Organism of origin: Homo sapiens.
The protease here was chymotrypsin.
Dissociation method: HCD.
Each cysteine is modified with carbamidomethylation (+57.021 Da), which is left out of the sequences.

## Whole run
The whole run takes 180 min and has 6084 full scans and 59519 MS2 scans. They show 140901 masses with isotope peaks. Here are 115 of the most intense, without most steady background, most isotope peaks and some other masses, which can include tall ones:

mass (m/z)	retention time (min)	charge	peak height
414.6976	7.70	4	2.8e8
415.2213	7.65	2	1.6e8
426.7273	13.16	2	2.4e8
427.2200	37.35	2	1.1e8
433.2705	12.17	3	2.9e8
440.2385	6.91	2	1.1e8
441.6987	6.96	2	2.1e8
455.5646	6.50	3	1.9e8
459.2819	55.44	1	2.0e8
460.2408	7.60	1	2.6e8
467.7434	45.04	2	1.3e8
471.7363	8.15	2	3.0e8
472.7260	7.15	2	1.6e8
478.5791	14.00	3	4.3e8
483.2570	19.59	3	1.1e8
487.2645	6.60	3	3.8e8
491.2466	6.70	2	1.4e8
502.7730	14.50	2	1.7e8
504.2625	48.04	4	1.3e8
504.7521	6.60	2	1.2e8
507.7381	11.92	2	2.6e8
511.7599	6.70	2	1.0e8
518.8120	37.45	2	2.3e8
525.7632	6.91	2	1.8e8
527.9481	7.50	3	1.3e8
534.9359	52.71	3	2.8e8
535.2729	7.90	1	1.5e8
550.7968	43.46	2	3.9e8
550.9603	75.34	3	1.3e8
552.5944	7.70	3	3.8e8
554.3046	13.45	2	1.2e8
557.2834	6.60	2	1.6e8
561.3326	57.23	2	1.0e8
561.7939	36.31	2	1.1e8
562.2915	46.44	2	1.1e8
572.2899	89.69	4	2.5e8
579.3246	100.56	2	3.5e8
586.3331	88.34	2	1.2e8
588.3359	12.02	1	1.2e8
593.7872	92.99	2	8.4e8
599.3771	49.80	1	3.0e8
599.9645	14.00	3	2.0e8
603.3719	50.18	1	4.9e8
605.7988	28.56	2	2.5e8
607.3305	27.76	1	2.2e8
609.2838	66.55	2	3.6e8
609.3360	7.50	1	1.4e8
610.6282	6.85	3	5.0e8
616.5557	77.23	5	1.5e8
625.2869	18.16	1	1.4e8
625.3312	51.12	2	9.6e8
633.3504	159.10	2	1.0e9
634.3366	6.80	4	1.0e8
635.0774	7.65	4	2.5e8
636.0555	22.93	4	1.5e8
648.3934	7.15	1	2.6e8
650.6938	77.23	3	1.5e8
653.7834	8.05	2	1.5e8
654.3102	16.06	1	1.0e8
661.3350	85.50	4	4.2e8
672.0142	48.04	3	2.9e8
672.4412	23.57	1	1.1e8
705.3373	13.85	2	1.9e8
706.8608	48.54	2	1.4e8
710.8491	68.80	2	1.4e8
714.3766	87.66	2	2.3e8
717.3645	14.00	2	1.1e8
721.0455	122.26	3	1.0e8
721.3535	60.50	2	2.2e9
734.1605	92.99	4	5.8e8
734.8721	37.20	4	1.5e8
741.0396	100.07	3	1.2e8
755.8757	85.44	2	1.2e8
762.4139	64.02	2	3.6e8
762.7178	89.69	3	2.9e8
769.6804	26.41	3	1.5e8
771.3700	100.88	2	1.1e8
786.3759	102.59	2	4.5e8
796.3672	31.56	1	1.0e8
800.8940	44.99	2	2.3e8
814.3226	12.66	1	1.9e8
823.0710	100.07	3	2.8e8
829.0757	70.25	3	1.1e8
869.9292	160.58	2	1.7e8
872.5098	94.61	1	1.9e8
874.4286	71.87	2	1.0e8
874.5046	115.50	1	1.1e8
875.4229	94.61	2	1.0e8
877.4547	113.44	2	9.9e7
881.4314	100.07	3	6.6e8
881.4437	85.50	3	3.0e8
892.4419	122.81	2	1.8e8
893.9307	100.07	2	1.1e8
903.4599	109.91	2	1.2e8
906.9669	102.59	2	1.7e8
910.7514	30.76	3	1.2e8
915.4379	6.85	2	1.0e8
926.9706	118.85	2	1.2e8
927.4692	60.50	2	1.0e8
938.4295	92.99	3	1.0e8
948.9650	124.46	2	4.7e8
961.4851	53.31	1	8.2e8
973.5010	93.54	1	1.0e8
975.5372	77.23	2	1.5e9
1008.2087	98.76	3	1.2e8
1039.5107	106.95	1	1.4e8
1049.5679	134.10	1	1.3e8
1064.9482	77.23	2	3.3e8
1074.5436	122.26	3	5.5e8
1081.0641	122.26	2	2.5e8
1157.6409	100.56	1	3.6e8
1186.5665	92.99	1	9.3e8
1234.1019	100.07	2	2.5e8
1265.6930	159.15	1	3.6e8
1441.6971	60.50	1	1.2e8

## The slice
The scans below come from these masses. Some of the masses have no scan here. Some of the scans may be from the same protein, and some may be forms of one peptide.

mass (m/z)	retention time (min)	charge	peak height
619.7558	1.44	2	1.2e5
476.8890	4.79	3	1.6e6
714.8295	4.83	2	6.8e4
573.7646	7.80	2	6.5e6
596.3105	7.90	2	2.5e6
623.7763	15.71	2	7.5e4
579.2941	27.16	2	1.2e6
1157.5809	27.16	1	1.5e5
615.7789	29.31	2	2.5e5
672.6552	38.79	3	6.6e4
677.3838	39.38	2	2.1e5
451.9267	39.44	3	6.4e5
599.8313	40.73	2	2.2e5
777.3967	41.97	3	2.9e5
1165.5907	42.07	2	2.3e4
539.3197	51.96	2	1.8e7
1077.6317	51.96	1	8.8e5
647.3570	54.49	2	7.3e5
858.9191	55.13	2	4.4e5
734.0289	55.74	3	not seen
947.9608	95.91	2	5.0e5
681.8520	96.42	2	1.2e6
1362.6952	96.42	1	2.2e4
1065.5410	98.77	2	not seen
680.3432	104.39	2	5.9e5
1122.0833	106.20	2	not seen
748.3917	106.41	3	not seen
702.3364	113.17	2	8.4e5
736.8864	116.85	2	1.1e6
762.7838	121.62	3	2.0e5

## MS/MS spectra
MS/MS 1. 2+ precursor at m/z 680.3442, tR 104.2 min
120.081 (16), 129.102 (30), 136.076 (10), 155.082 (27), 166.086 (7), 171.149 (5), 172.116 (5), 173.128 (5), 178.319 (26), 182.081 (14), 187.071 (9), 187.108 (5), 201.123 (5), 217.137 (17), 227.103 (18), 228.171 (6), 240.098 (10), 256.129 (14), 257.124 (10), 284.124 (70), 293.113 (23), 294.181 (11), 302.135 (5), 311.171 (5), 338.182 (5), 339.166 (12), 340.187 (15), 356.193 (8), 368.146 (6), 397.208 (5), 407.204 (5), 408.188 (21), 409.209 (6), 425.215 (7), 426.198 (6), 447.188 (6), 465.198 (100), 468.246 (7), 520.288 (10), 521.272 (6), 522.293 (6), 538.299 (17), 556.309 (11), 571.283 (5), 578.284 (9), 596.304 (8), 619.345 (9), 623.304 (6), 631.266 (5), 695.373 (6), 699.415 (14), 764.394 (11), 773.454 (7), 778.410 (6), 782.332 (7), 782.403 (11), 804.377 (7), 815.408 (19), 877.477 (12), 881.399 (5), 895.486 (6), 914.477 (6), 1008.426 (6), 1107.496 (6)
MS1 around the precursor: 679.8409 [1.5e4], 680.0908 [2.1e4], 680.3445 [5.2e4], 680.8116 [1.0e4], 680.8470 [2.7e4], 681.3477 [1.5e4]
Identified fragments:
182.081 y1
368.146 y3
465.198 y4
578.284 y5
804.377 y7
257.124 b2
356.193 b3
556.309 b5
782.403 b7
895.486 b8
293.113 y2-H2O
447.188 y4-H2O
240.098 b2-NH3
338.182 b3-H2O
339.166 b3-NH3
425.215 b4-H2O
426.198 b4-NH3
538.299 b5-H2O
764.394 b7-H2O
877.477 b8-H2O
284.124 int. PGE
340.187 int. LPE
397.208 int. ELPG
623.304 int. PELPGE
136.076 imm Y
Assignment: QQVSLPELPGEY
Posterior probability: 99%
Protein: Alpha-2-macroglobulin (A2M, P01023)

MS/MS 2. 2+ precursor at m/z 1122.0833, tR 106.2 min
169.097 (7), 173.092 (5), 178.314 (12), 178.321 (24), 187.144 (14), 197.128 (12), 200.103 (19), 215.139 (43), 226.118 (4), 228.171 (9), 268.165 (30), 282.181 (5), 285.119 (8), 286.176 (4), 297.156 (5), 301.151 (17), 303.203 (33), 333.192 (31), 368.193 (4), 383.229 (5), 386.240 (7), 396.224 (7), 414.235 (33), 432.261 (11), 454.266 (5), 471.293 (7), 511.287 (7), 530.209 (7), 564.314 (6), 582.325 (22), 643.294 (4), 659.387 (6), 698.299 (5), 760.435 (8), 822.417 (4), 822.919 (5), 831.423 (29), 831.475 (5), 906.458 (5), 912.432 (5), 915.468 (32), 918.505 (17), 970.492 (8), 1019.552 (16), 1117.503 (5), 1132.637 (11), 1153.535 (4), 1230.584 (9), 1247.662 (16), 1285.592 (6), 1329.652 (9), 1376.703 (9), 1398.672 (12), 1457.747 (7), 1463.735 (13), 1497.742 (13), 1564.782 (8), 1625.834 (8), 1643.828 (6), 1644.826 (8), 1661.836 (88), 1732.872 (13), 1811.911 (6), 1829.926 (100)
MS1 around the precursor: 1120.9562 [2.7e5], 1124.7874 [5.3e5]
Identified fragments:
333.192 y2
432.261 y3
659.387 y5
760.435 y6
831.475 y7
918.505 y8
1019.552 y9
1132.637 y10
1247.662 y11
1376.703 y12
1463.735 y13
1564.782 y14
1661.836 y15
831.423 y15^2
1732.872 y16
1829.926 y17
915.468 y17^2
215.139 b2
286.176 b3
414.235 b4
511.287 b5
582.325 b6
1811.911 b18
1643.828 y15-H2O
1644.826 y15-NH3
822.417 y15-H2O^2
906.458 y17-H2O^2
970.492 y18-H2O^2
197.128 b2-H2O
268.165 b3-H2O
396.224 b4-H2O
564.314 b6-H2O
187.144 a2
386.240 a4
169.097 int. PA
173.092 int. TA
200.103 int. AQ
226.118 int. QP
228.171 int. VK
297.156 int. AQP
301.151 int. TAQ
368.193 int. AQPA
530.209 int. PTSED
643.294 int. PTSEDL
822.919 y15-H2O^2 isotope
Assignment: LTAQPAPTSEDLTSATNIVKW
Posterior probability: 99%
Protein: Alpha-2-macroglobulin (A2M, P01023)

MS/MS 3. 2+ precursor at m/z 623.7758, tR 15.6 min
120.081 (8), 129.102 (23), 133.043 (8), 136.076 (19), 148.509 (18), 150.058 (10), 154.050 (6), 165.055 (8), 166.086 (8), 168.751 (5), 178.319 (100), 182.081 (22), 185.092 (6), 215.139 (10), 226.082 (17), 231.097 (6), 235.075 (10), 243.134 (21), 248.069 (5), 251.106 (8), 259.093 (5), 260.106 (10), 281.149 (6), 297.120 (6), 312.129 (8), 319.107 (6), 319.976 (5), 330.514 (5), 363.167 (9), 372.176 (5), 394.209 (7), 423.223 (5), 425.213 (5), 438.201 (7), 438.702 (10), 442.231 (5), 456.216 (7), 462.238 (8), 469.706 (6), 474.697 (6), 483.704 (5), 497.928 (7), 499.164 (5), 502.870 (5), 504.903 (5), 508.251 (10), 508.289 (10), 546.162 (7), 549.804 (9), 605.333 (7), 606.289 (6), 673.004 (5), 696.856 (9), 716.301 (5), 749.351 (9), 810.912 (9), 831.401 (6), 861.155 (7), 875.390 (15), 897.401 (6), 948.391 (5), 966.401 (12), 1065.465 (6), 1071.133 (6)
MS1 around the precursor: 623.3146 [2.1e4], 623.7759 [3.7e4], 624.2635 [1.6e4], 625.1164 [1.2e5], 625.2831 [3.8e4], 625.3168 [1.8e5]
Identified fragments:
182.081 y1
281.149 y2
235.075 b2
363.167 b3
462.238 b4
749.351 b7
966.401 b9
483.704 b9^2
1065.465 b10
948.391 b9-H2O
474.697 b9-H2O^2
133.043 imm C(cam)
136.076 imm Y
Assignment: SM(ox)KVTGEGCVY
Posterior probability: 99%
Protein: Alpha-2-macroglobulin (A2M, P01023)

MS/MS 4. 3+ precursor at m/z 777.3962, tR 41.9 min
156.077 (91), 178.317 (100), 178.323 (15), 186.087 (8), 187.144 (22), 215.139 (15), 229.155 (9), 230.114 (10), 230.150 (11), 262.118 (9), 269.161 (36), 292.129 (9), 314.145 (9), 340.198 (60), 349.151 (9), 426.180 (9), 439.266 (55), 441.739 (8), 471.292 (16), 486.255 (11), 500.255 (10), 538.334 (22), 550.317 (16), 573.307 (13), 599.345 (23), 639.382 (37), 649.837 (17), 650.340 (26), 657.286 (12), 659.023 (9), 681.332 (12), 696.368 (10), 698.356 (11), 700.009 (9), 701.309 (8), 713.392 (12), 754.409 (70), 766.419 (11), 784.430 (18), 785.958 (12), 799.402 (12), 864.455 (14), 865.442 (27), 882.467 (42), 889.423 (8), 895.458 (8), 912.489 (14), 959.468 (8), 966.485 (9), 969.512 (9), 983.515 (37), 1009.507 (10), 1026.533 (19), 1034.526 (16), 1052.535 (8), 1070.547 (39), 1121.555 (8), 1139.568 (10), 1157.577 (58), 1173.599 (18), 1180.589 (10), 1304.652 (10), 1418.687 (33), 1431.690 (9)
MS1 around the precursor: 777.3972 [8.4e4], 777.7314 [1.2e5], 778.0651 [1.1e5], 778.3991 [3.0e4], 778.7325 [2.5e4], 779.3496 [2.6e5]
Identified fragments:
156.077 y1
269.161 y2
340.198 y3
439.266 y4
538.334 y5
639.382 y6
754.409 y7
882.467 y8
441.739 y8^2
983.515 y9
1070.547 y10
1157.577 y11
1304.652 y12
681.332 y13^2
1418.687 y14
215.139 b2
471.292 b4
599.345 b5
713.392 b6
784.430 b7
912.489 b8
969.512 b9
1026.533 b10
1173.599 b11
864.455 y8-H2O
865.442 y8-NH3
966.485 y9-NH3
1052.535 y10-H2O
1139.568 y11-H2O
696.368 b6-NH3
766.419 b7-H2O
895.458 b8-NH3
1009.507 b10-NH3
1431.690 b14-NH3
187.144 a2
186.087 int. NA
230.114 int. TQ
230.150 int. TK
262.118 int. GGF
292.129 int. GFS
314.145 int. QNA
349.151 int. GGFS
Assignment: ITKQQNAQGGFSSTQDTVVALH
Posterior probability: 99%
Protein: Alpha-2-macroglobulin (A2M, P01023)

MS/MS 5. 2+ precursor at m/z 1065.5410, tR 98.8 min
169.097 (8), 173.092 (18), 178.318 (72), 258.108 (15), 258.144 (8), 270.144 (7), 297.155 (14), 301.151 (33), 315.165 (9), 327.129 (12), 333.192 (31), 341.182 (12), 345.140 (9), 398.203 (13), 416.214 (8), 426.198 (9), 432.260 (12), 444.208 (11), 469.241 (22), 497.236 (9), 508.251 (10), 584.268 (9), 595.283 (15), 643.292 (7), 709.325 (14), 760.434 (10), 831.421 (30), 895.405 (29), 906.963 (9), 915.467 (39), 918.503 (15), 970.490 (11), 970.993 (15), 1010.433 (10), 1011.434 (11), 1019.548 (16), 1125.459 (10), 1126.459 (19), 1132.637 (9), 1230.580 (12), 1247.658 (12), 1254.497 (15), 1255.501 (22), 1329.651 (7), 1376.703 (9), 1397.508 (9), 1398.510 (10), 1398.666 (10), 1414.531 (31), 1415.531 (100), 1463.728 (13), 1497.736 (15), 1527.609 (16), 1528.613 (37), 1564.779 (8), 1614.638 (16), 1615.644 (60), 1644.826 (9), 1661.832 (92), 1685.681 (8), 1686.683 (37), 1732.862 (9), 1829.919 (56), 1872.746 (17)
Compared with scan 2, this peptide measures about 113.08 Da lighter. Shared peaks include scan 2's y12, y13, y14, y15, y15^2, y16, y17 and y17^2. Moved by the same mass: scan 2's b3 to 173.092 (b2 here), b4 to 301.151 (b3 here), b5 to 398.203 (b4 here), b6 to 469.241 (b5 here).
Identified fragments:
333.192 y2
432.260 y3
760.434 y6
918.503 y8
1019.548 y9
1132.637 y10
1247.658 y11
1376.703 y12
1463.728 y13
1564.779 y14
1661.832 y15
831.421 y15^2
1732.862 y16
1829.919 y17
915.467 y17^2
173.092 b2
301.151 b3
398.203 b4
469.241 b5
970.490 y18-H2O^2
270.144 int. APT
297.155 int. AQP
643.292 int. PTSEDL
970.993 y18-H2O^2 isotope
Assignment: TAQPAPTSEDLTSATNIVKW
Posterior probability: 99%
Protein: Alpha-2-macroglobulin (A2M, P01023)
Likely interfering peptide: SAVGEASICEDDWNSGERF, 2+, precursor 1064.95. Ions: b3 258.144, b4 315.165, b5 444.208, y4 508.251, y5 595.283, y6 709.325, y7 895.405, y8 1010.433, y9 1125.459, y10 1254.497, y11 1414.531, y12 1527.609, y13 1614.638, y14 1685.681

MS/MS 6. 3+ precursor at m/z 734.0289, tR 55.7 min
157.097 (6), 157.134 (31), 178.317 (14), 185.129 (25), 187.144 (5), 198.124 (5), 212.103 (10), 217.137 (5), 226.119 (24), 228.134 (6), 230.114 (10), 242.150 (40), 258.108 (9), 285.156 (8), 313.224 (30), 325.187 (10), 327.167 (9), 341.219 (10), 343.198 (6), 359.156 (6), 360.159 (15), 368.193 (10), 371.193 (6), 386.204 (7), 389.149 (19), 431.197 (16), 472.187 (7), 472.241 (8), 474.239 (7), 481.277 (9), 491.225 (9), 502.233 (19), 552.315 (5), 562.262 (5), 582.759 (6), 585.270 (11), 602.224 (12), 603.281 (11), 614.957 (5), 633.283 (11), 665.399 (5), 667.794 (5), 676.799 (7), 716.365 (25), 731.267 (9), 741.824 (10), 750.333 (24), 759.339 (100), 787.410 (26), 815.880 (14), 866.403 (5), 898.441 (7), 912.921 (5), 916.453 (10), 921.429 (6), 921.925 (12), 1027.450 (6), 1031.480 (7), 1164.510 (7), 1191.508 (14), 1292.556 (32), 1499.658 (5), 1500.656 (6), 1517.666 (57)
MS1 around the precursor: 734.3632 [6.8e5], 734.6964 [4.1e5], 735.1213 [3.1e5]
Identified fragments:
491.225 y4
562.262 y5
787.410 y7
916.453 y8
1031.480 y9
1191.508 y10
1292.556 y11
1517.666 y13
759.339 y13^2
815.880 y14^2
866.403 y15^2
185.129 b2
242.150 b3
341.219 b4
898.441 y8-H2O
1499.658 y13-H2O
750.333 y13-H2O^2
921.429 y16-H2O^2
921.925 y16-NH3^2
552.315 b6-H2O
665.399 b7-H2O
157.134 a2
313.224 a4
157.097 int. GV
198.124 int. PQ-CO
212.103 int. QT-H2O
226.119 int. PQ
228.134 int. VQ
230.114 int. QT
285.156 int. GVQ
325.187 int. QTL-H2O
327.167 int. PQT
343.198 int. QTL
386.204 int. GVQT
602.224 int. PQTCD
731.267 int. PQTCDE
1500.656 y13-H2O isotope
Assignment: ALGVQTLPQTCDEPKAHTSF
Posterior probability: 99%
Protein: Alpha-2-macroglobulin (A2M, P01023)

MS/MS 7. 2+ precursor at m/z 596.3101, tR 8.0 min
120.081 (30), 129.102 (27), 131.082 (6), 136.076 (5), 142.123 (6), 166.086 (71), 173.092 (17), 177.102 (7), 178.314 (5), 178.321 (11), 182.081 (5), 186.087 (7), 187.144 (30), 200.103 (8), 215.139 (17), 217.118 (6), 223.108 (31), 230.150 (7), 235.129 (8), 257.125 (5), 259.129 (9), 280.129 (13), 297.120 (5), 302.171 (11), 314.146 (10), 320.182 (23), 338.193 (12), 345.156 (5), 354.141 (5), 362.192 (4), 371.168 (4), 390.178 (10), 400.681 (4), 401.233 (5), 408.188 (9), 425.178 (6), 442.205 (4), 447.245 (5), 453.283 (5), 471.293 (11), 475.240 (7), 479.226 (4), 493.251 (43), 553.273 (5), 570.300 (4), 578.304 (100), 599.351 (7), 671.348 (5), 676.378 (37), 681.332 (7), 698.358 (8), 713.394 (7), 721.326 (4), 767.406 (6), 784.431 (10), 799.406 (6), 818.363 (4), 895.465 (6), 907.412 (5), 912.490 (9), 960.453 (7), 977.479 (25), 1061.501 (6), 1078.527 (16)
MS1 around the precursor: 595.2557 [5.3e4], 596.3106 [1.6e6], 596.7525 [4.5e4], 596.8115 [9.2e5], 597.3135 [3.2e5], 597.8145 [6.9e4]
Relative to scan 4, the neutral mass is about 1138.56 Da lighter. Recurring here: that scan's b2, b4, b5, b6, b7 and b8. Moved by the same mass: that scan's y12 to 166.086 (y1 here), y14 to 280.129 (y3 here).
Identified fragments:
166.086 y1
223.108 y2
280.129 y3
408.188 y4
479.226 y5
721.326 y7
977.479 y9
1078.527 y10
215.139 b2
471.293 b4
599.351 b5
713.394 b6
784.431 b7
912.490 b8
390.178 y4-H2O
960.453 y9-NH3
1061.501 y10-NH3
453.283 b4-H2O
767.406 b7-NH3
895.465 b8-NH3
187.144 a2
186.087 int. NA
200.103 int. AQ
230.150 int. TK
257.125 int. QQ
314.146 int. QNA
371.168 int. QQN
442.205 int. QQNA
120.081 imm F
Assignment: ITKQQNAQGGF
Posterior probability: 99%
Protein: Alpha-2-macroglobulin (A2M, P01023)

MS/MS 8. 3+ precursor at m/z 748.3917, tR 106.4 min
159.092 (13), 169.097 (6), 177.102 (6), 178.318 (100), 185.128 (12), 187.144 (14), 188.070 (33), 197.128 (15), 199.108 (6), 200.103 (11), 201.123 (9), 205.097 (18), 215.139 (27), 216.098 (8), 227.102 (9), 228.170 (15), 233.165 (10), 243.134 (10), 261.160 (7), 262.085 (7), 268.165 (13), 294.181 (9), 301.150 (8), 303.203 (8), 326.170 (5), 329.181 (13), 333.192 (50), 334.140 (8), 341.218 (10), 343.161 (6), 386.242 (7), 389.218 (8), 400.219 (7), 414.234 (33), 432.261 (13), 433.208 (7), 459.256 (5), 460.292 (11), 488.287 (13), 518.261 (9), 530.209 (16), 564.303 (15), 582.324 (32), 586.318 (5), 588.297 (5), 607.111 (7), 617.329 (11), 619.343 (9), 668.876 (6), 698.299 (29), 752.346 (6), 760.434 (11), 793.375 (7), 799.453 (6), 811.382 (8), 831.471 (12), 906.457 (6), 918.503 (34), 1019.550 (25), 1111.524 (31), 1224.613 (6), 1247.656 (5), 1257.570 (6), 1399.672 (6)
The same neutral mass as scan 2, at another charge and at about the same time. Recurring here: scan 2's b6, y2, y3, y6, y7, y8, y9 and y11.
Identified fragments:
205.097 y1
333.192 y2
432.261 y3
760.434 y6
831.471 y7
918.503 y8
1019.550 y9
1247.656 y11
215.139 b2
414.234 b4
582.324 b6
1111.524 b11
1224.613 b12
906.457 y17-H2O^2
197.128 b2-H2O
268.165 b3-H2O
187.144 a2
386.242 a4
169.097 int. PA
199.108 int. PT
200.103 int. AQ
216.098 int. TN
228.170 int. VK
301.150 int. TAQ
329.181 int. TNI
400.219 int. ATNI
530.209 int. PTSED
159.092 imm W
Assignment: LTAQPAPTSEDLTSATNIVKW
Posterior probability: 99%
Protein: Alpha-2-macroglobulin (A2M, P01023)

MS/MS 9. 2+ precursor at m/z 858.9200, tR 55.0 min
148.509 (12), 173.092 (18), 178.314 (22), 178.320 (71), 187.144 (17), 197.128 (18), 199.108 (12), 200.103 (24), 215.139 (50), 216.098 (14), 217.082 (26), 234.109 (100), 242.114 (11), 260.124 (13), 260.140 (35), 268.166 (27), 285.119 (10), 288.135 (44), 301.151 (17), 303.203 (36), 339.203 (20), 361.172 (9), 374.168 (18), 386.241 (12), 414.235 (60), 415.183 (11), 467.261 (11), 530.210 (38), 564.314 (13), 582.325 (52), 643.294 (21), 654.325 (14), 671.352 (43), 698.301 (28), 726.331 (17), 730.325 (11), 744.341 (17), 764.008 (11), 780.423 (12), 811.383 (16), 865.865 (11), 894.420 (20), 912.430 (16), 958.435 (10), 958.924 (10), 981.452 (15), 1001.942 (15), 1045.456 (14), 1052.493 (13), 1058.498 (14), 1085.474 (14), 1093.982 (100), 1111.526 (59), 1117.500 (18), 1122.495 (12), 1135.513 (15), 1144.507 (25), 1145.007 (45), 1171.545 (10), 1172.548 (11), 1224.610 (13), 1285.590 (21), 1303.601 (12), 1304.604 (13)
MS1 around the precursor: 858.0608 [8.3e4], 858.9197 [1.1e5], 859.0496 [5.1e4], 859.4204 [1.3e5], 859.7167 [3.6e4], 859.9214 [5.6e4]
Against scan 2, the neutral mass is about 526.33 Da lighter. The peaks in common include scan 2's b2, b4 and b6. Shifted by that mass: that scan's y6 to 234.109 (y2 here), y15 to 1135.513 (y11 here), y17 to 1303.601 (y13 here).
Identified fragments:
234.109 y2
1135.513 y11
1303.601 y13
215.139 b2
414.235 b4
582.325 b6
780.423 b8
1111.526 b11
1224.610 b12
216.098 y2-H2O
217.082 y2-NH3
374.168 y4-H2O
1117.500 y11-H2O
1285.590 y13-H2O
197.128 b2-H2O
268.166 b3-H2O
564.314 b6-H2O
187.144 a2
386.241 a4
242.114 int. TSA-H2O
260.124 int. TSA
301.151 int. TAQ
361.172 int. TSAT
415.183 int. PTSE
530.210 int. PTSED
643.294 int. PTSEDL
1304.604 y13 isotope
Assignment: LTAQPAPTSEDLTSATN
Posterior probability: 90%
Protein: Alpha-2-macroglobulin (A2M, P01023)

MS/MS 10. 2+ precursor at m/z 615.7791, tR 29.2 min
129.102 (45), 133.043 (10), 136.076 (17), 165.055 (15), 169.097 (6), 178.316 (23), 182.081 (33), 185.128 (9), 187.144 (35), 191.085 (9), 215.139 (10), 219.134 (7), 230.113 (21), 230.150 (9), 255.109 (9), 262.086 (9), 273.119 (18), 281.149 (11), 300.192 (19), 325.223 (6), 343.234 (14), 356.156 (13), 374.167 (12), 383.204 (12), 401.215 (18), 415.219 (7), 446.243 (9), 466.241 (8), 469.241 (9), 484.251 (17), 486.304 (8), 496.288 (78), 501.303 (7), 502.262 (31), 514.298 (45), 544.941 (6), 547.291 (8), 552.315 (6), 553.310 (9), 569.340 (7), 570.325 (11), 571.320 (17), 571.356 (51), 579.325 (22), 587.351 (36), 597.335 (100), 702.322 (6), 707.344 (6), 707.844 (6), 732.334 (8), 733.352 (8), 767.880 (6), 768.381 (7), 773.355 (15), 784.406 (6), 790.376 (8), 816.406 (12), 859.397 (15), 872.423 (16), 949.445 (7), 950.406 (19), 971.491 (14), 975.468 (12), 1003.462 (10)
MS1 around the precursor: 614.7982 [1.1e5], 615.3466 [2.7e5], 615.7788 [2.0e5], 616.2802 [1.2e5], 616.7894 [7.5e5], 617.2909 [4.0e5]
Compared with scan 3, the neutral mass is about 15.99 Da lighter. Recurring here: that scan's y1 and y2. Shifted by that mass: scan 3's b4 to 446.243, b7 to 733.352, b9 to 950.406.
Identified fragments:
182.081 y1
281.149 y2
446.243 b4
547.291 b5
733.352 b7
790.376 b8
950.406 b9
773.355 b8-NH3
191.085 a2
133.043 imm C(cam)
136.076 imm Y
Assignment: SMKVTGEGCVY
Posterior probability: 90%
Protein: Alpha-2-macroglobulin (A2M, P01023)

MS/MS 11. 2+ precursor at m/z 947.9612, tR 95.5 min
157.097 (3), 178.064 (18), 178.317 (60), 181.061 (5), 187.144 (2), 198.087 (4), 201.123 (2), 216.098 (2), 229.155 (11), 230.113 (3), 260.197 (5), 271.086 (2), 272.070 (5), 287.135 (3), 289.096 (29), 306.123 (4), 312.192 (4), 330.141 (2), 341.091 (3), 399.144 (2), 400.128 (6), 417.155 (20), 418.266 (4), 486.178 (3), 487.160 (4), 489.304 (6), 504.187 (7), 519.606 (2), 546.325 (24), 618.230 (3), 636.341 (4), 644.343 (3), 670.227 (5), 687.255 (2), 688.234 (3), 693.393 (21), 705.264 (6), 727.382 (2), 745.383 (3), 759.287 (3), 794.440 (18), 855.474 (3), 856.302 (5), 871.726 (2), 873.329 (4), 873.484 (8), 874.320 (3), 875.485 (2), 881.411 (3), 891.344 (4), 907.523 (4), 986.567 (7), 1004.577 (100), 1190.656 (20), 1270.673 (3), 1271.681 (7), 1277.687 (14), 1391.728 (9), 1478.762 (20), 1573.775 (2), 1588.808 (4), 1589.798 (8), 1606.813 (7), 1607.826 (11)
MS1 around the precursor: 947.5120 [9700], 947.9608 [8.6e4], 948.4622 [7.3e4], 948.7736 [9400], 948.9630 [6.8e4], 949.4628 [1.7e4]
Identified fragments:
260.197 y2
418.266 y4
489.304 y5
546.325 y6
693.393 y7
794.440 y8
907.523 y9
1004.577 y10
1391.728 y13
1478.762 y14
1606.813 y15
289.096 b2
417.155 b3
504.187 b4
891.344 b7
986.567 y10-H2O
1588.808 y15-H2O
1589.798 y15-NH3
271.086 b2-H2O
272.070 b2-NH3
399.144 b3-H2O
400.128 b3-NH3
486.178 b4-H2O
487.160 b4-NH3
759.287 b6-H2O
873.329 b7-H2O
874.320 b7-NH3
198.087 int. QS-H2O
216.098 int. QS
230.113 int. AGT
287.135 int. GAGT
312.192 int. PLT
1607.826 y15 isotope
Assignment: CQQSWSNPLTFGAGTKL
Posterior probability: 70%

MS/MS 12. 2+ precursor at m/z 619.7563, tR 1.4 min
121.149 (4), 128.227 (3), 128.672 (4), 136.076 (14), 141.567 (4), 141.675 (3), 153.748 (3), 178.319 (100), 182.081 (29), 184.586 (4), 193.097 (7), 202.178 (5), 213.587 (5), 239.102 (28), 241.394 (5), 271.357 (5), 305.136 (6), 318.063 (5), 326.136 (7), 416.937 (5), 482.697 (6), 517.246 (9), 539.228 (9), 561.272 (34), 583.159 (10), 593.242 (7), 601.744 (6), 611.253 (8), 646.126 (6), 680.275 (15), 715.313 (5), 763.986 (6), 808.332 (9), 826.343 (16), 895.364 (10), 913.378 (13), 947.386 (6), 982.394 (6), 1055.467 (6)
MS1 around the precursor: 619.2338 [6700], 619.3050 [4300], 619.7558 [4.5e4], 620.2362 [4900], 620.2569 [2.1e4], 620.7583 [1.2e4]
Identified fragments:
182.081 y1
239.102 y2
326.136 y3
611.253 b7
826.343 b9
913.378 b10
305.136 b3-H2O
593.242 b7-H2O
680.275 b8-H2O
808.332 b9-H2O
895.364 b10-H2O
982.394 b11-H2O
136.076 imm Y
Assignment: GQHGSGSSQSSGY
Posterior probability: 90%
Protein: Filaggrin-2 (FLG2, Q5D862) (or a close relative), a common contaminant

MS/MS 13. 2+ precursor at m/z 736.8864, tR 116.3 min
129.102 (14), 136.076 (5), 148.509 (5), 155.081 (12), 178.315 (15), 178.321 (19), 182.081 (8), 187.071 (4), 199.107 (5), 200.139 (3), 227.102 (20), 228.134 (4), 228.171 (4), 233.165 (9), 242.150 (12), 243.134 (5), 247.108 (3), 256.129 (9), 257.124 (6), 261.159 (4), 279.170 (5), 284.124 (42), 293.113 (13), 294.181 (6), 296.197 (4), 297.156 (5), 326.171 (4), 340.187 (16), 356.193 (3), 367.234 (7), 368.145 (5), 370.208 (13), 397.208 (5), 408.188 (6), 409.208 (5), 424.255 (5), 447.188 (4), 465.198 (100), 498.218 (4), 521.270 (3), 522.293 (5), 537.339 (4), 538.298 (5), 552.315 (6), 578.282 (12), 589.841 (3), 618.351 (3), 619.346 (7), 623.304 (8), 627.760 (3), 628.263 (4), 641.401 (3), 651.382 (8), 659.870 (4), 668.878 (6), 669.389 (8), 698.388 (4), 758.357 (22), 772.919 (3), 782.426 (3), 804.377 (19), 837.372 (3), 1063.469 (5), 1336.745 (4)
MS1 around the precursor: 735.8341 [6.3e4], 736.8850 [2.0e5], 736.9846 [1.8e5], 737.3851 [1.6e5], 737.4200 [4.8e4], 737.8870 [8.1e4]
Compared with scan 1, the neutral mass is about 113.08 Da heavier. Shared peaks include scan 1's y1, y3, y4, y5 and y7. Moved by the same mass: scan 1's b2 to 370.208 (b3 here), b5 to 669.389 (b6 here).
Identified fragments:
182.081 y1
368.145 y3
465.198 y4
578.282 y5
804.377 y7
242.150 b2
370.208 b3
669.389 b6
293.113 y2-H2O
447.188 y4-H2O
538.298 b5-H2O
651.382 b6-H2O
641.401 a6
284.124 int. PGE
340.187 int. LPE
356.193 int. QQV
397.208 int. ELPG
623.304 int. PELPGE
136.076 imm Y
Assignment: LQQVSLPELPGEY
Posterior probability: 99%
Protein: Alpha-2-macroglobulin (A2M, P01023)

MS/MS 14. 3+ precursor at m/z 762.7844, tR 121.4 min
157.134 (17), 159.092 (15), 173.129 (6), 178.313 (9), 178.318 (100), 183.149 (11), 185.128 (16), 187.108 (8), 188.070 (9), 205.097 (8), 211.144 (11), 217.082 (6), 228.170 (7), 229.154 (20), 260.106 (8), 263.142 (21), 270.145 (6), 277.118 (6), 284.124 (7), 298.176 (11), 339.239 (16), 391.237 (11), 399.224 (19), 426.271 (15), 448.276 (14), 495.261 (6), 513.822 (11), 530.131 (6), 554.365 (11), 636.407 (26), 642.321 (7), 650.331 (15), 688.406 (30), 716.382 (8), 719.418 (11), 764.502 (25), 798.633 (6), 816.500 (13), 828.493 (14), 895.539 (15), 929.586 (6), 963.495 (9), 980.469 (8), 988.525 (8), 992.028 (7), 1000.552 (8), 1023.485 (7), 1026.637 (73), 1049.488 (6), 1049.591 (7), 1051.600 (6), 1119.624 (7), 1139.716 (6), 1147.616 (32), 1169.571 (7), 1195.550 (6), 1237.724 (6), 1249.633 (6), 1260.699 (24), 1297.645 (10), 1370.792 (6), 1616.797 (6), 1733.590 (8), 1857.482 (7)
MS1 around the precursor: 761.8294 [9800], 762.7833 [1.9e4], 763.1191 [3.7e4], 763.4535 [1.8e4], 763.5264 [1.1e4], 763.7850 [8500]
Identified fragments:
263.142 y2
391.237 y3
688.406 y6
816.500 y7
929.586 y8
1026.637 y9
513.822 y9^2
1139.716 y10
1051.600 y19^2
185.128 b2
399.224 b4
1000.552 b10
1147.616 b11
1260.699 b12
157.134 a2
1119.624 a11
298.176 int. PTV
339.239 int. PLK
426.271 int. KPTV
636.407 int. PLKPTV
Assignment: AIVDVKMVSGFIPLKPTVKML
Posterior probability: 99%
Protein: Alpha-2-macroglobulin (A2M, P01023)

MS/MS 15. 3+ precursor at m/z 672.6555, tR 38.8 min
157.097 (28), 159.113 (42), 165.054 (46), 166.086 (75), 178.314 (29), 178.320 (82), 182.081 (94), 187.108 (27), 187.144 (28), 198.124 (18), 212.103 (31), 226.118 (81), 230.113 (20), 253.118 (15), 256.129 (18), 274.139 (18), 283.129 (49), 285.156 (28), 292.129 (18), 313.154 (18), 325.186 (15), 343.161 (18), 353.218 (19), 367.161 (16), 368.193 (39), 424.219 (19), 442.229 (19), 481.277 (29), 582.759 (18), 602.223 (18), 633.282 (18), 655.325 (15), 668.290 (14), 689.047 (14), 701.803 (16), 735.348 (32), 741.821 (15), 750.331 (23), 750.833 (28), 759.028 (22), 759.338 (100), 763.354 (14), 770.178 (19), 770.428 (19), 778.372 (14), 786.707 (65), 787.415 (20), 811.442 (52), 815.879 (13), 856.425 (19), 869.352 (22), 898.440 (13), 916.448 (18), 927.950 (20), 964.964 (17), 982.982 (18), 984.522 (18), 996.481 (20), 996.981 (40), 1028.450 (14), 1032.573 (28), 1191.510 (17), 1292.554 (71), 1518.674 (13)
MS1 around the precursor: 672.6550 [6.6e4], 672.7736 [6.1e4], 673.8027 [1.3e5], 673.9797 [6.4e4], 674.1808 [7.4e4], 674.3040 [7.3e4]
Relative to scan 6, this peptide measures about 184.12 Da lighter. Recurring here: scan 6's y7, y8, y10, y11, y13^2 and y14^2. Moved by the same mass: scan 6's b4 to 157.097 (b2 here).
Identified fragments:
166.086 y1
253.118 y2
787.415 y7
916.448 y8
1191.510 y10
1292.554 y11
759.338 y13^2
815.879 y14^2
157.097 b2
285.156 b3
898.440 y8-H2O
701.803 y12-H2O^2
750.331 y13-H2O^2
368.193 b4-H2O
481.277 b5-H2O
602.223 int. PQTCD
750.833 y13-H2O^2 isotope
Assignment: GVQTLPQTCDEPKAHTSF
Posterior probability: 99%
Protein: Alpha-2-macroglobulin (A2M, P01023)

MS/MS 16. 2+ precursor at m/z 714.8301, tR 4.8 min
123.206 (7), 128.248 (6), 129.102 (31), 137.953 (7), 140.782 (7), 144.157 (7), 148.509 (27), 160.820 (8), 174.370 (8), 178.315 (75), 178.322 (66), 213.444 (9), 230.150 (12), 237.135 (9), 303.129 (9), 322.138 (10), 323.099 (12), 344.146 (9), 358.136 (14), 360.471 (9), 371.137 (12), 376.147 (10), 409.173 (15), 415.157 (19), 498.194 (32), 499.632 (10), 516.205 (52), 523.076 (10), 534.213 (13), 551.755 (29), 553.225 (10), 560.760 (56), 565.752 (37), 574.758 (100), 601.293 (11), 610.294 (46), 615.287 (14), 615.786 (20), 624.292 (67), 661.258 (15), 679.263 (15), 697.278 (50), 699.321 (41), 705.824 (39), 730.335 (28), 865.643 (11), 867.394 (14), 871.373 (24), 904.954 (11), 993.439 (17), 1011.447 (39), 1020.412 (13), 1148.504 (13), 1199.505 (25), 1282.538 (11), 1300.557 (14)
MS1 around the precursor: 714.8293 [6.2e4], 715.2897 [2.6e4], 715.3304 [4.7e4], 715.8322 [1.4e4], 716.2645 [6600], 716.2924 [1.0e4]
Identified fragments:
699.321 y6
871.373 y8
1199.505 y11
1300.557 y12
230.150 b2
730.335 b7
867.394 b8
1011.447 b10
1148.504 b11
574.758 b11^2
624.292 b12^2
1282.538 y12-H2O
993.439 b10-H2O
565.752 b11-H2O^2
615.287 b12-H2O^2
705.824 parent-H2O^2
615.786 b12-H2O^2 isotope
Assignment: KTAQEGDHGSHVY
Posterior probability: 99%
Protein: Alpha-2-macroglobulin (A2M, P01023)

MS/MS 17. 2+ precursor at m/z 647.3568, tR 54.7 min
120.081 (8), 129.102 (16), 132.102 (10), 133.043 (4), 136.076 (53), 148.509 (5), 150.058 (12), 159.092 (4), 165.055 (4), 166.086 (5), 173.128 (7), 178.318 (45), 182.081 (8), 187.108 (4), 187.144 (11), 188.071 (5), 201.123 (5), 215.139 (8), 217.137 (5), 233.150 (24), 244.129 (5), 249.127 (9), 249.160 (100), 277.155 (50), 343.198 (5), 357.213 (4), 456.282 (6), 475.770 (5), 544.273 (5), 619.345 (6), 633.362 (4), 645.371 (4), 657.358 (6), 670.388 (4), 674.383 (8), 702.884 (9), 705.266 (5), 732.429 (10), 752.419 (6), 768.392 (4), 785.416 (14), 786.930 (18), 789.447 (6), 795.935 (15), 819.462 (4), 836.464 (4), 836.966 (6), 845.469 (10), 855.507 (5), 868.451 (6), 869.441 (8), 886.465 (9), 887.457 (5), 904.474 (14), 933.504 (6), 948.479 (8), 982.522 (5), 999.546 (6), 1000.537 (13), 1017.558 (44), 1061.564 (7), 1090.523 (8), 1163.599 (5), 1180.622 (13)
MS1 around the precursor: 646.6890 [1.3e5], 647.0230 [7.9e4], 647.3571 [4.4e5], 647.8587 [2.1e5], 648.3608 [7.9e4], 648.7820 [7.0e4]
Identified fragments:
132.102 y1
233.150 y2
789.447 y7
904.474 y8
1017.558 y9
1180.622 y10
277.155 b2
633.362 b5
732.429 b6
819.462 b7
933.504 b8
1061.564 b9
215.139 y2-H2O
343.198 y3-H2O
544.273 y5-H2O
886.465 y8-H2O
999.546 y9-H2O
1000.537 y9-NH3
1163.599 y10-NH3
249.160 a2
187.108 int. VS
244.129 int. DK
357.213 int. LDK
456.282 int. LDKV
136.076 imm Y
Assignment: IYLDKVSNQTL
Posterior probability: 99%
Protein: Alpha-2-macroglobulin (A2M, P01023)

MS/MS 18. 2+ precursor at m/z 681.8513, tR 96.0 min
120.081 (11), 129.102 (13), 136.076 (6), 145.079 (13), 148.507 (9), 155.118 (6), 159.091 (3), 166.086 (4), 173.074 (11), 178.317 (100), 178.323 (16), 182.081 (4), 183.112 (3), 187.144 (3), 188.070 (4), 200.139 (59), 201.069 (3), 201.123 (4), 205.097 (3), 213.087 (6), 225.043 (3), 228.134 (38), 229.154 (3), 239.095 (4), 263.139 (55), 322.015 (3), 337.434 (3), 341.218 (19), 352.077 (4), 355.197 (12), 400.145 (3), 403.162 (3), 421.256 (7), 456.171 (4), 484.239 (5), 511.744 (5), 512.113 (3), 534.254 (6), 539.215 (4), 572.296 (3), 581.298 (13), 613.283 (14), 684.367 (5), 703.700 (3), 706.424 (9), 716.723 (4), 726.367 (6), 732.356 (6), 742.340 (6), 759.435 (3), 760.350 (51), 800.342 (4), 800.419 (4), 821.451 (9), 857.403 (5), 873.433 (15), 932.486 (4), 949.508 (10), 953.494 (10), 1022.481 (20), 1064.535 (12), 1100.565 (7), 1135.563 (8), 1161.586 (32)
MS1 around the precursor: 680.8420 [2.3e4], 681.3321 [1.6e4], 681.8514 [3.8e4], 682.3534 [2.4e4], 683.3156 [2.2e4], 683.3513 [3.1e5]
Identified fragments:
166.086 y1
263.139 y2
1022.481 y8
511.744 y8^2
1135.563 y9
228.134 b2
341.218 b3
953.494 b8
1100.565 b9
200.139 a2
355.197 int. PEK
484.239 int. PEKE
534.254 int. KEEF
613.283 int. PEKEE
760.350 int. PEKEEF
120.081 imm F
Assignment: NILPEKEEFPF
Posterior probability: 98%
Protein: Alpha-2-macroglobulin (A2M, P01023)

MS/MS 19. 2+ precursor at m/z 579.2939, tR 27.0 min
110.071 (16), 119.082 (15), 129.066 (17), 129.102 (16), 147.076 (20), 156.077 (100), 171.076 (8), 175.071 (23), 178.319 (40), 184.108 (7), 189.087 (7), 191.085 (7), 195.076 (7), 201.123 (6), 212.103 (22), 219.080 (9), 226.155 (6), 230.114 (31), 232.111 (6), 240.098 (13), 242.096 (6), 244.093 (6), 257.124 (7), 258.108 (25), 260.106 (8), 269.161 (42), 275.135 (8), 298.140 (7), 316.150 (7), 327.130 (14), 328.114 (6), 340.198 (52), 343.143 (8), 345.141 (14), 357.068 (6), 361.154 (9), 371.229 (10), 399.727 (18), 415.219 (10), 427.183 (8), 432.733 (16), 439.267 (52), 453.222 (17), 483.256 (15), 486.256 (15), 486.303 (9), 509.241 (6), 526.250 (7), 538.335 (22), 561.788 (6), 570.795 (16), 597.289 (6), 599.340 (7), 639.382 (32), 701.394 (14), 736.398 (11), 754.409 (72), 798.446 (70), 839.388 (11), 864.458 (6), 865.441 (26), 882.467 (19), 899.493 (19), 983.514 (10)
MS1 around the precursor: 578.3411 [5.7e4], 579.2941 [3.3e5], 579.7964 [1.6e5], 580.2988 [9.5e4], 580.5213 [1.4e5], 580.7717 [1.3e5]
Against scan 4, this peptide measures about 1172.59 Da lighter. The peaks in common include that scan's y2, y3, y4, y5, y6, y7, y8 and y9.
Identified fragments:
156.077 y1
269.161 y2
340.198 y3
439.267 y4
538.335 y5
639.382 y6
754.409 y7
882.467 y8
983.514 y9
175.071 b2
736.398 y7-H2O
864.458 y8-H2O
865.441 y8-NH3
432.733 y8-H2O^2
483.256 y9-H2O^2
258.108 b3-H2O
147.076 a2
171.076 int. ST-H2O
189.087 int. ST
201.123 int. TV
212.103 int. TQ-H2O
230.114 int. TQ
244.093 int. QD
298.140 int. DTV-H2O
316.150 int. DTV
327.130 int. TQD-H2O
345.141 int. TQD
371.229 int. TVVA
415.219 int. DTVV
110.071 imm H
Assignment: SSTQDTVVALH
Posterior probability: 99%
Protein: Alpha-2-macroglobulin (A2M, P01023) (or a close relative)

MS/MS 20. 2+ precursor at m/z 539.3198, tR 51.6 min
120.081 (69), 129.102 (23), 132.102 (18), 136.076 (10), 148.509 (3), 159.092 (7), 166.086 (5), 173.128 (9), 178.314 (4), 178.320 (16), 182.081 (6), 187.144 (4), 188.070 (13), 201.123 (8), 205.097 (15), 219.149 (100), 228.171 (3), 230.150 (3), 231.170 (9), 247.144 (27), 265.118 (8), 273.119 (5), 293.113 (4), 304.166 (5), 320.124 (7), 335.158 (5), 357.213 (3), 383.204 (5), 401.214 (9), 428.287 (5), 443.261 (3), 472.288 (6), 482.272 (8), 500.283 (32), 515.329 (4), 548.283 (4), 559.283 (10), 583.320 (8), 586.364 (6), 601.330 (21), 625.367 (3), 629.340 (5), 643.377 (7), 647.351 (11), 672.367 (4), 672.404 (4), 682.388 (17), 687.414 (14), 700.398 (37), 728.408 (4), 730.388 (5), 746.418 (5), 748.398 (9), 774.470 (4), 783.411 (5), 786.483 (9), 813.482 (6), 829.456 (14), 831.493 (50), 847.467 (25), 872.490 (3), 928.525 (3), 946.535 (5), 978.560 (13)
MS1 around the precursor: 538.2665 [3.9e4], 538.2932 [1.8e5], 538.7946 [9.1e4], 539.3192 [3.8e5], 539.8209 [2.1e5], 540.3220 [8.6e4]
Identified fragments:
132.102 y1
231.170 y2
774.470 y8
831.493 y9
978.560 y10
247.144 b2
304.166 b3
647.351 b7
746.418 b8
847.467 b9
946.535 b10
813.482 y9-H2O
629.340 b7-H2O
728.408 b8-H2O
829.456 b9-H2O
928.525 b10-H2O
219.149 a2
173.128 int. VT-CO
201.123 int. VT
205.097 int. FG
228.171 int. KV
230.150 int. TK
273.119 int. GGGT
428.287 int. KVTV
120.081 imm F
Assignment: VFGGGTKVTVL
Posterior probability: 99%

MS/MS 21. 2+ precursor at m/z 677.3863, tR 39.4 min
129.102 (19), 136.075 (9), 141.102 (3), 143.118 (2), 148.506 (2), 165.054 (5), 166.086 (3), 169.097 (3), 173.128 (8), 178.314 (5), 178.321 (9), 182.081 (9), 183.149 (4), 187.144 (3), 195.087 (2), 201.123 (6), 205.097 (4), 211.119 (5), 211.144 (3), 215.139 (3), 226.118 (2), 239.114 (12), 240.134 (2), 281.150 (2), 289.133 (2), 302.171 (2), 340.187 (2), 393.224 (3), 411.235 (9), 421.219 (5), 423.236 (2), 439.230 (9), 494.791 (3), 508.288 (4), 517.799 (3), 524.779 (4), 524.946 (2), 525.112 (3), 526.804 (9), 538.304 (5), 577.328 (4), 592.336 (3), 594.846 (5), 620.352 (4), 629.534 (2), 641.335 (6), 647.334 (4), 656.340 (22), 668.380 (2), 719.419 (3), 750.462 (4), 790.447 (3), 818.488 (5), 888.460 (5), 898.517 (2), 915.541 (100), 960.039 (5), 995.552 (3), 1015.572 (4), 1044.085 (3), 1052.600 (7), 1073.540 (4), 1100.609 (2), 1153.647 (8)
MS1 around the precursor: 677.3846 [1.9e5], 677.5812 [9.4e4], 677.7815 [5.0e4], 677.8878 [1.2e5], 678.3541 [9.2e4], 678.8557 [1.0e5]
Identified fragments:
166.086 y1
620.352 y5
719.419 y6
818.488 y7
915.541 y8
1052.600 y9
526.804 y9^2
1153.647 y10
577.328 y10^2
201.123 b2
302.171 b3
439.230 b4
538.304 b10^2
594.846 b11^2
898.517 y8-NH3
421.219 b4-H2O
173.128 a2
411.235 a4
668.380 parent-H2O^2
211.119 int. TH-CO
239.114 int. TH
Assignment: TVTHPVVRNALF
Posterior probability: 99%
Protein: Alpha-2-macroglobulin (A2M, P01023)

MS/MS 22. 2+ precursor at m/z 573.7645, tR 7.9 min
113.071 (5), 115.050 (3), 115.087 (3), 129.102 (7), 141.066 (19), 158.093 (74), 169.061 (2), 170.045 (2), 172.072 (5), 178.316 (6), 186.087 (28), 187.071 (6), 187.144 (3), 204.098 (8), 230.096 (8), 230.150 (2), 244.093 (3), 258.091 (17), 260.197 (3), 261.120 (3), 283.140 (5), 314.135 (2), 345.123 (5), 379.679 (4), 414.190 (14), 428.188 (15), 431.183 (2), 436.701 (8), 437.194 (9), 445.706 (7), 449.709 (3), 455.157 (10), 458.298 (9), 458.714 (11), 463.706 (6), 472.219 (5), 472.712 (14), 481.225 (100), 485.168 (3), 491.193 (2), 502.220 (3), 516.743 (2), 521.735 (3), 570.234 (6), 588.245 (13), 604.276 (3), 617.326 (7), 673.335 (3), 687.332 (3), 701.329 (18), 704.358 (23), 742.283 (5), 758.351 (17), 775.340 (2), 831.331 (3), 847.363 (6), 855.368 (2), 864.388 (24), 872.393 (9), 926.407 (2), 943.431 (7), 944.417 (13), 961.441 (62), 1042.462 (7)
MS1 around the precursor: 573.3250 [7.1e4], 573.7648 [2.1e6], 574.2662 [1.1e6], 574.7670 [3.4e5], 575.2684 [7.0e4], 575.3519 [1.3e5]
Identified fragments:
204.098 y2
261.120 y3
617.326 y6
704.358 y7
864.388 y8
961.441 y9
481.225 y9^2
516.743 y10^2
186.087 b2
283.140 b3
943.431 b9
472.219 b9^2
187.071 y2-NH3
244.093 y3-NH3
687.332 y7-NH3
847.363 y8-NH3
944.417 y9-NH3
472.712 y9-NH3^2
169.061 b2-NH3
926.407 b9-NH3
463.706 b9-NH3^2
158.093 a2
172.072 int. GN
230.096 int. PC-CO
258.091 int. PC
345.123 int. PCS
491.193 int. CSKD
588.245 int. PCSKD
701.329 int. PCSKDL
Assignment: NAPCSKDLGNA
Posterior probability: 99%
Protein: Alpha-2-macroglobulin (A2M, P01023)

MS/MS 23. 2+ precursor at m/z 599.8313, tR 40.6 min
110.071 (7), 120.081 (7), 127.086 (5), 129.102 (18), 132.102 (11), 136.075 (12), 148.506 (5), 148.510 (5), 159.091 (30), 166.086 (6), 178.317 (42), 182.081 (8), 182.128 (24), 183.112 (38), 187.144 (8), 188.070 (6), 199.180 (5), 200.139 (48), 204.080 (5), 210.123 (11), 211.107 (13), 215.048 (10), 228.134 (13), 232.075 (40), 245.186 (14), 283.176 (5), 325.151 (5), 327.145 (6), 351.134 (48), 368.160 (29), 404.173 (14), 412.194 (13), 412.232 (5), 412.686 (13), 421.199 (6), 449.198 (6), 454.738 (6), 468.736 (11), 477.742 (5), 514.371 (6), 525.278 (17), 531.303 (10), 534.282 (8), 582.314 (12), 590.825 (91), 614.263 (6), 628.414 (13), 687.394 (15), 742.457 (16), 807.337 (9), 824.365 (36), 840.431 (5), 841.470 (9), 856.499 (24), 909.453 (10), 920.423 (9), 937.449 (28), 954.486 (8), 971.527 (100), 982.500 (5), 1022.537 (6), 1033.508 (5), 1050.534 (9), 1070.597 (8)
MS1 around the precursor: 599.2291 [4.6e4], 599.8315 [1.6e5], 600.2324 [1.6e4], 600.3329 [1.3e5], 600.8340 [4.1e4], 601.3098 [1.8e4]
Identified fragments:
132.102 y1
245.186 y2
514.371 y4
628.414 y5
742.457 y6
856.499 y7
971.527 y8
1070.597 y9
228.134 b2
421.199 b7^2
477.742 b8^2
534.282 b9^2
210.123 b2-H2O
211.107 b2-NH3
325.151 b3-H2O
824.365 b7-NH3
412.194 b7-H2O^2
412.686 b7-NH3^2
937.449 b8-NH3
468.736 b8-H2O^2
1050.534 b9-NH3
525.278 b9-H2O^2
200.139 a2
590.825 parent-H2O^2
Assignment: QVDNNNRLLL
Posterior probability: 99%
Protein: Alpha-2-macroglobulin (A2M, P01023)

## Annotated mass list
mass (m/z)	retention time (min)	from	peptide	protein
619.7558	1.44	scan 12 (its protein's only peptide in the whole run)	GQHGSGSSQSSGY	FLG2 (or a close relative), a contaminant (rests on one peptide)
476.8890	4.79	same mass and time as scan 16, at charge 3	KTAQEGDHGSHVY	A2M
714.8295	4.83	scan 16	KTAQEGDHGSHVY	A2M
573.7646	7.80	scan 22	NAPCSKDLGNA	A2M
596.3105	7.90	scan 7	ITKQQNAQGGF	A2M
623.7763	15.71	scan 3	SM(ox)KVTGEGCVY	A2M
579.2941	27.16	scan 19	SSTQDTVVALH	A2M (or a close relative)
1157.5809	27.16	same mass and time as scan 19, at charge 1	SSTQDTVVALH	A2M (or a close relative)
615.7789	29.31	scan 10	SMKVTGEGCVY	A2M
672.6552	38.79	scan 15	GVQTLPQTCDEPKAHTSF	A2M
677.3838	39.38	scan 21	TVTHPVVRNALF	A2M
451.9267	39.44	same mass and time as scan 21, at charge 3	TVTHPVVRNALF	A2M
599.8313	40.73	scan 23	QVDNNNRLLL	A2M
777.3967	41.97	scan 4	ITKQQNAQGGFSSTQDTVVALH	A2M
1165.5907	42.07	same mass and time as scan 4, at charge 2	ITKQQNAQGGFSSTQDTVVALH	A2M
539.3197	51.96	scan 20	VFGGGTKVTVL	-
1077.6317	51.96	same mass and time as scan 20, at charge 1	VFGGGTKVTVL	-
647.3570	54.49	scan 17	IYLDKVSNQTL	A2M
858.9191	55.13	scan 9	LTAQPAPTSEDLTSATN	A2M
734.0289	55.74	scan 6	ALGVQTLPQTCDEPKAHTSF	A2M
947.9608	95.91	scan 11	CQQSWSNPLTFGAGTKL (uncertain)	-
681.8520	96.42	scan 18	NILPEKEEFPF	A2M
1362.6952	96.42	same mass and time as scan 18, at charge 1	NILPEKEEFPF	A2M
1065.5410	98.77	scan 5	TAQPAPTSEDLTSATNIVKW	A2M
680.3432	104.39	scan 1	QQVSLPELPGEY	A2M
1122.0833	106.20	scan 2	LTAQPAPTSEDLTSATNIVKW	A2M
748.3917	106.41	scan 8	LTAQPAPTSEDLTSATNIVKW	A2M
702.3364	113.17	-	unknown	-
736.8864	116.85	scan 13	LQQVSLPELPGEY	A2M
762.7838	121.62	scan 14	AIVDVKMVSGFIPLKPTVKML	A2M

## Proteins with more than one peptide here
- Scans 1, 2, 3, 4, 5, 6, 7, 8, 9, 10, 13, 14, 15, 16, 17, 18, 19, 21, 22 and 23: 18 peptides of Alpha-2-macroglobulin (A2M, P01023). These scans cover residues 1115-1126, 1133-1145, 1217-1259, 1291-1323, 1331-1361, 1379-1399, 1417-1427 and 1464-1474 of its 1474 residues. 1 of the peptides could also come from a close relative.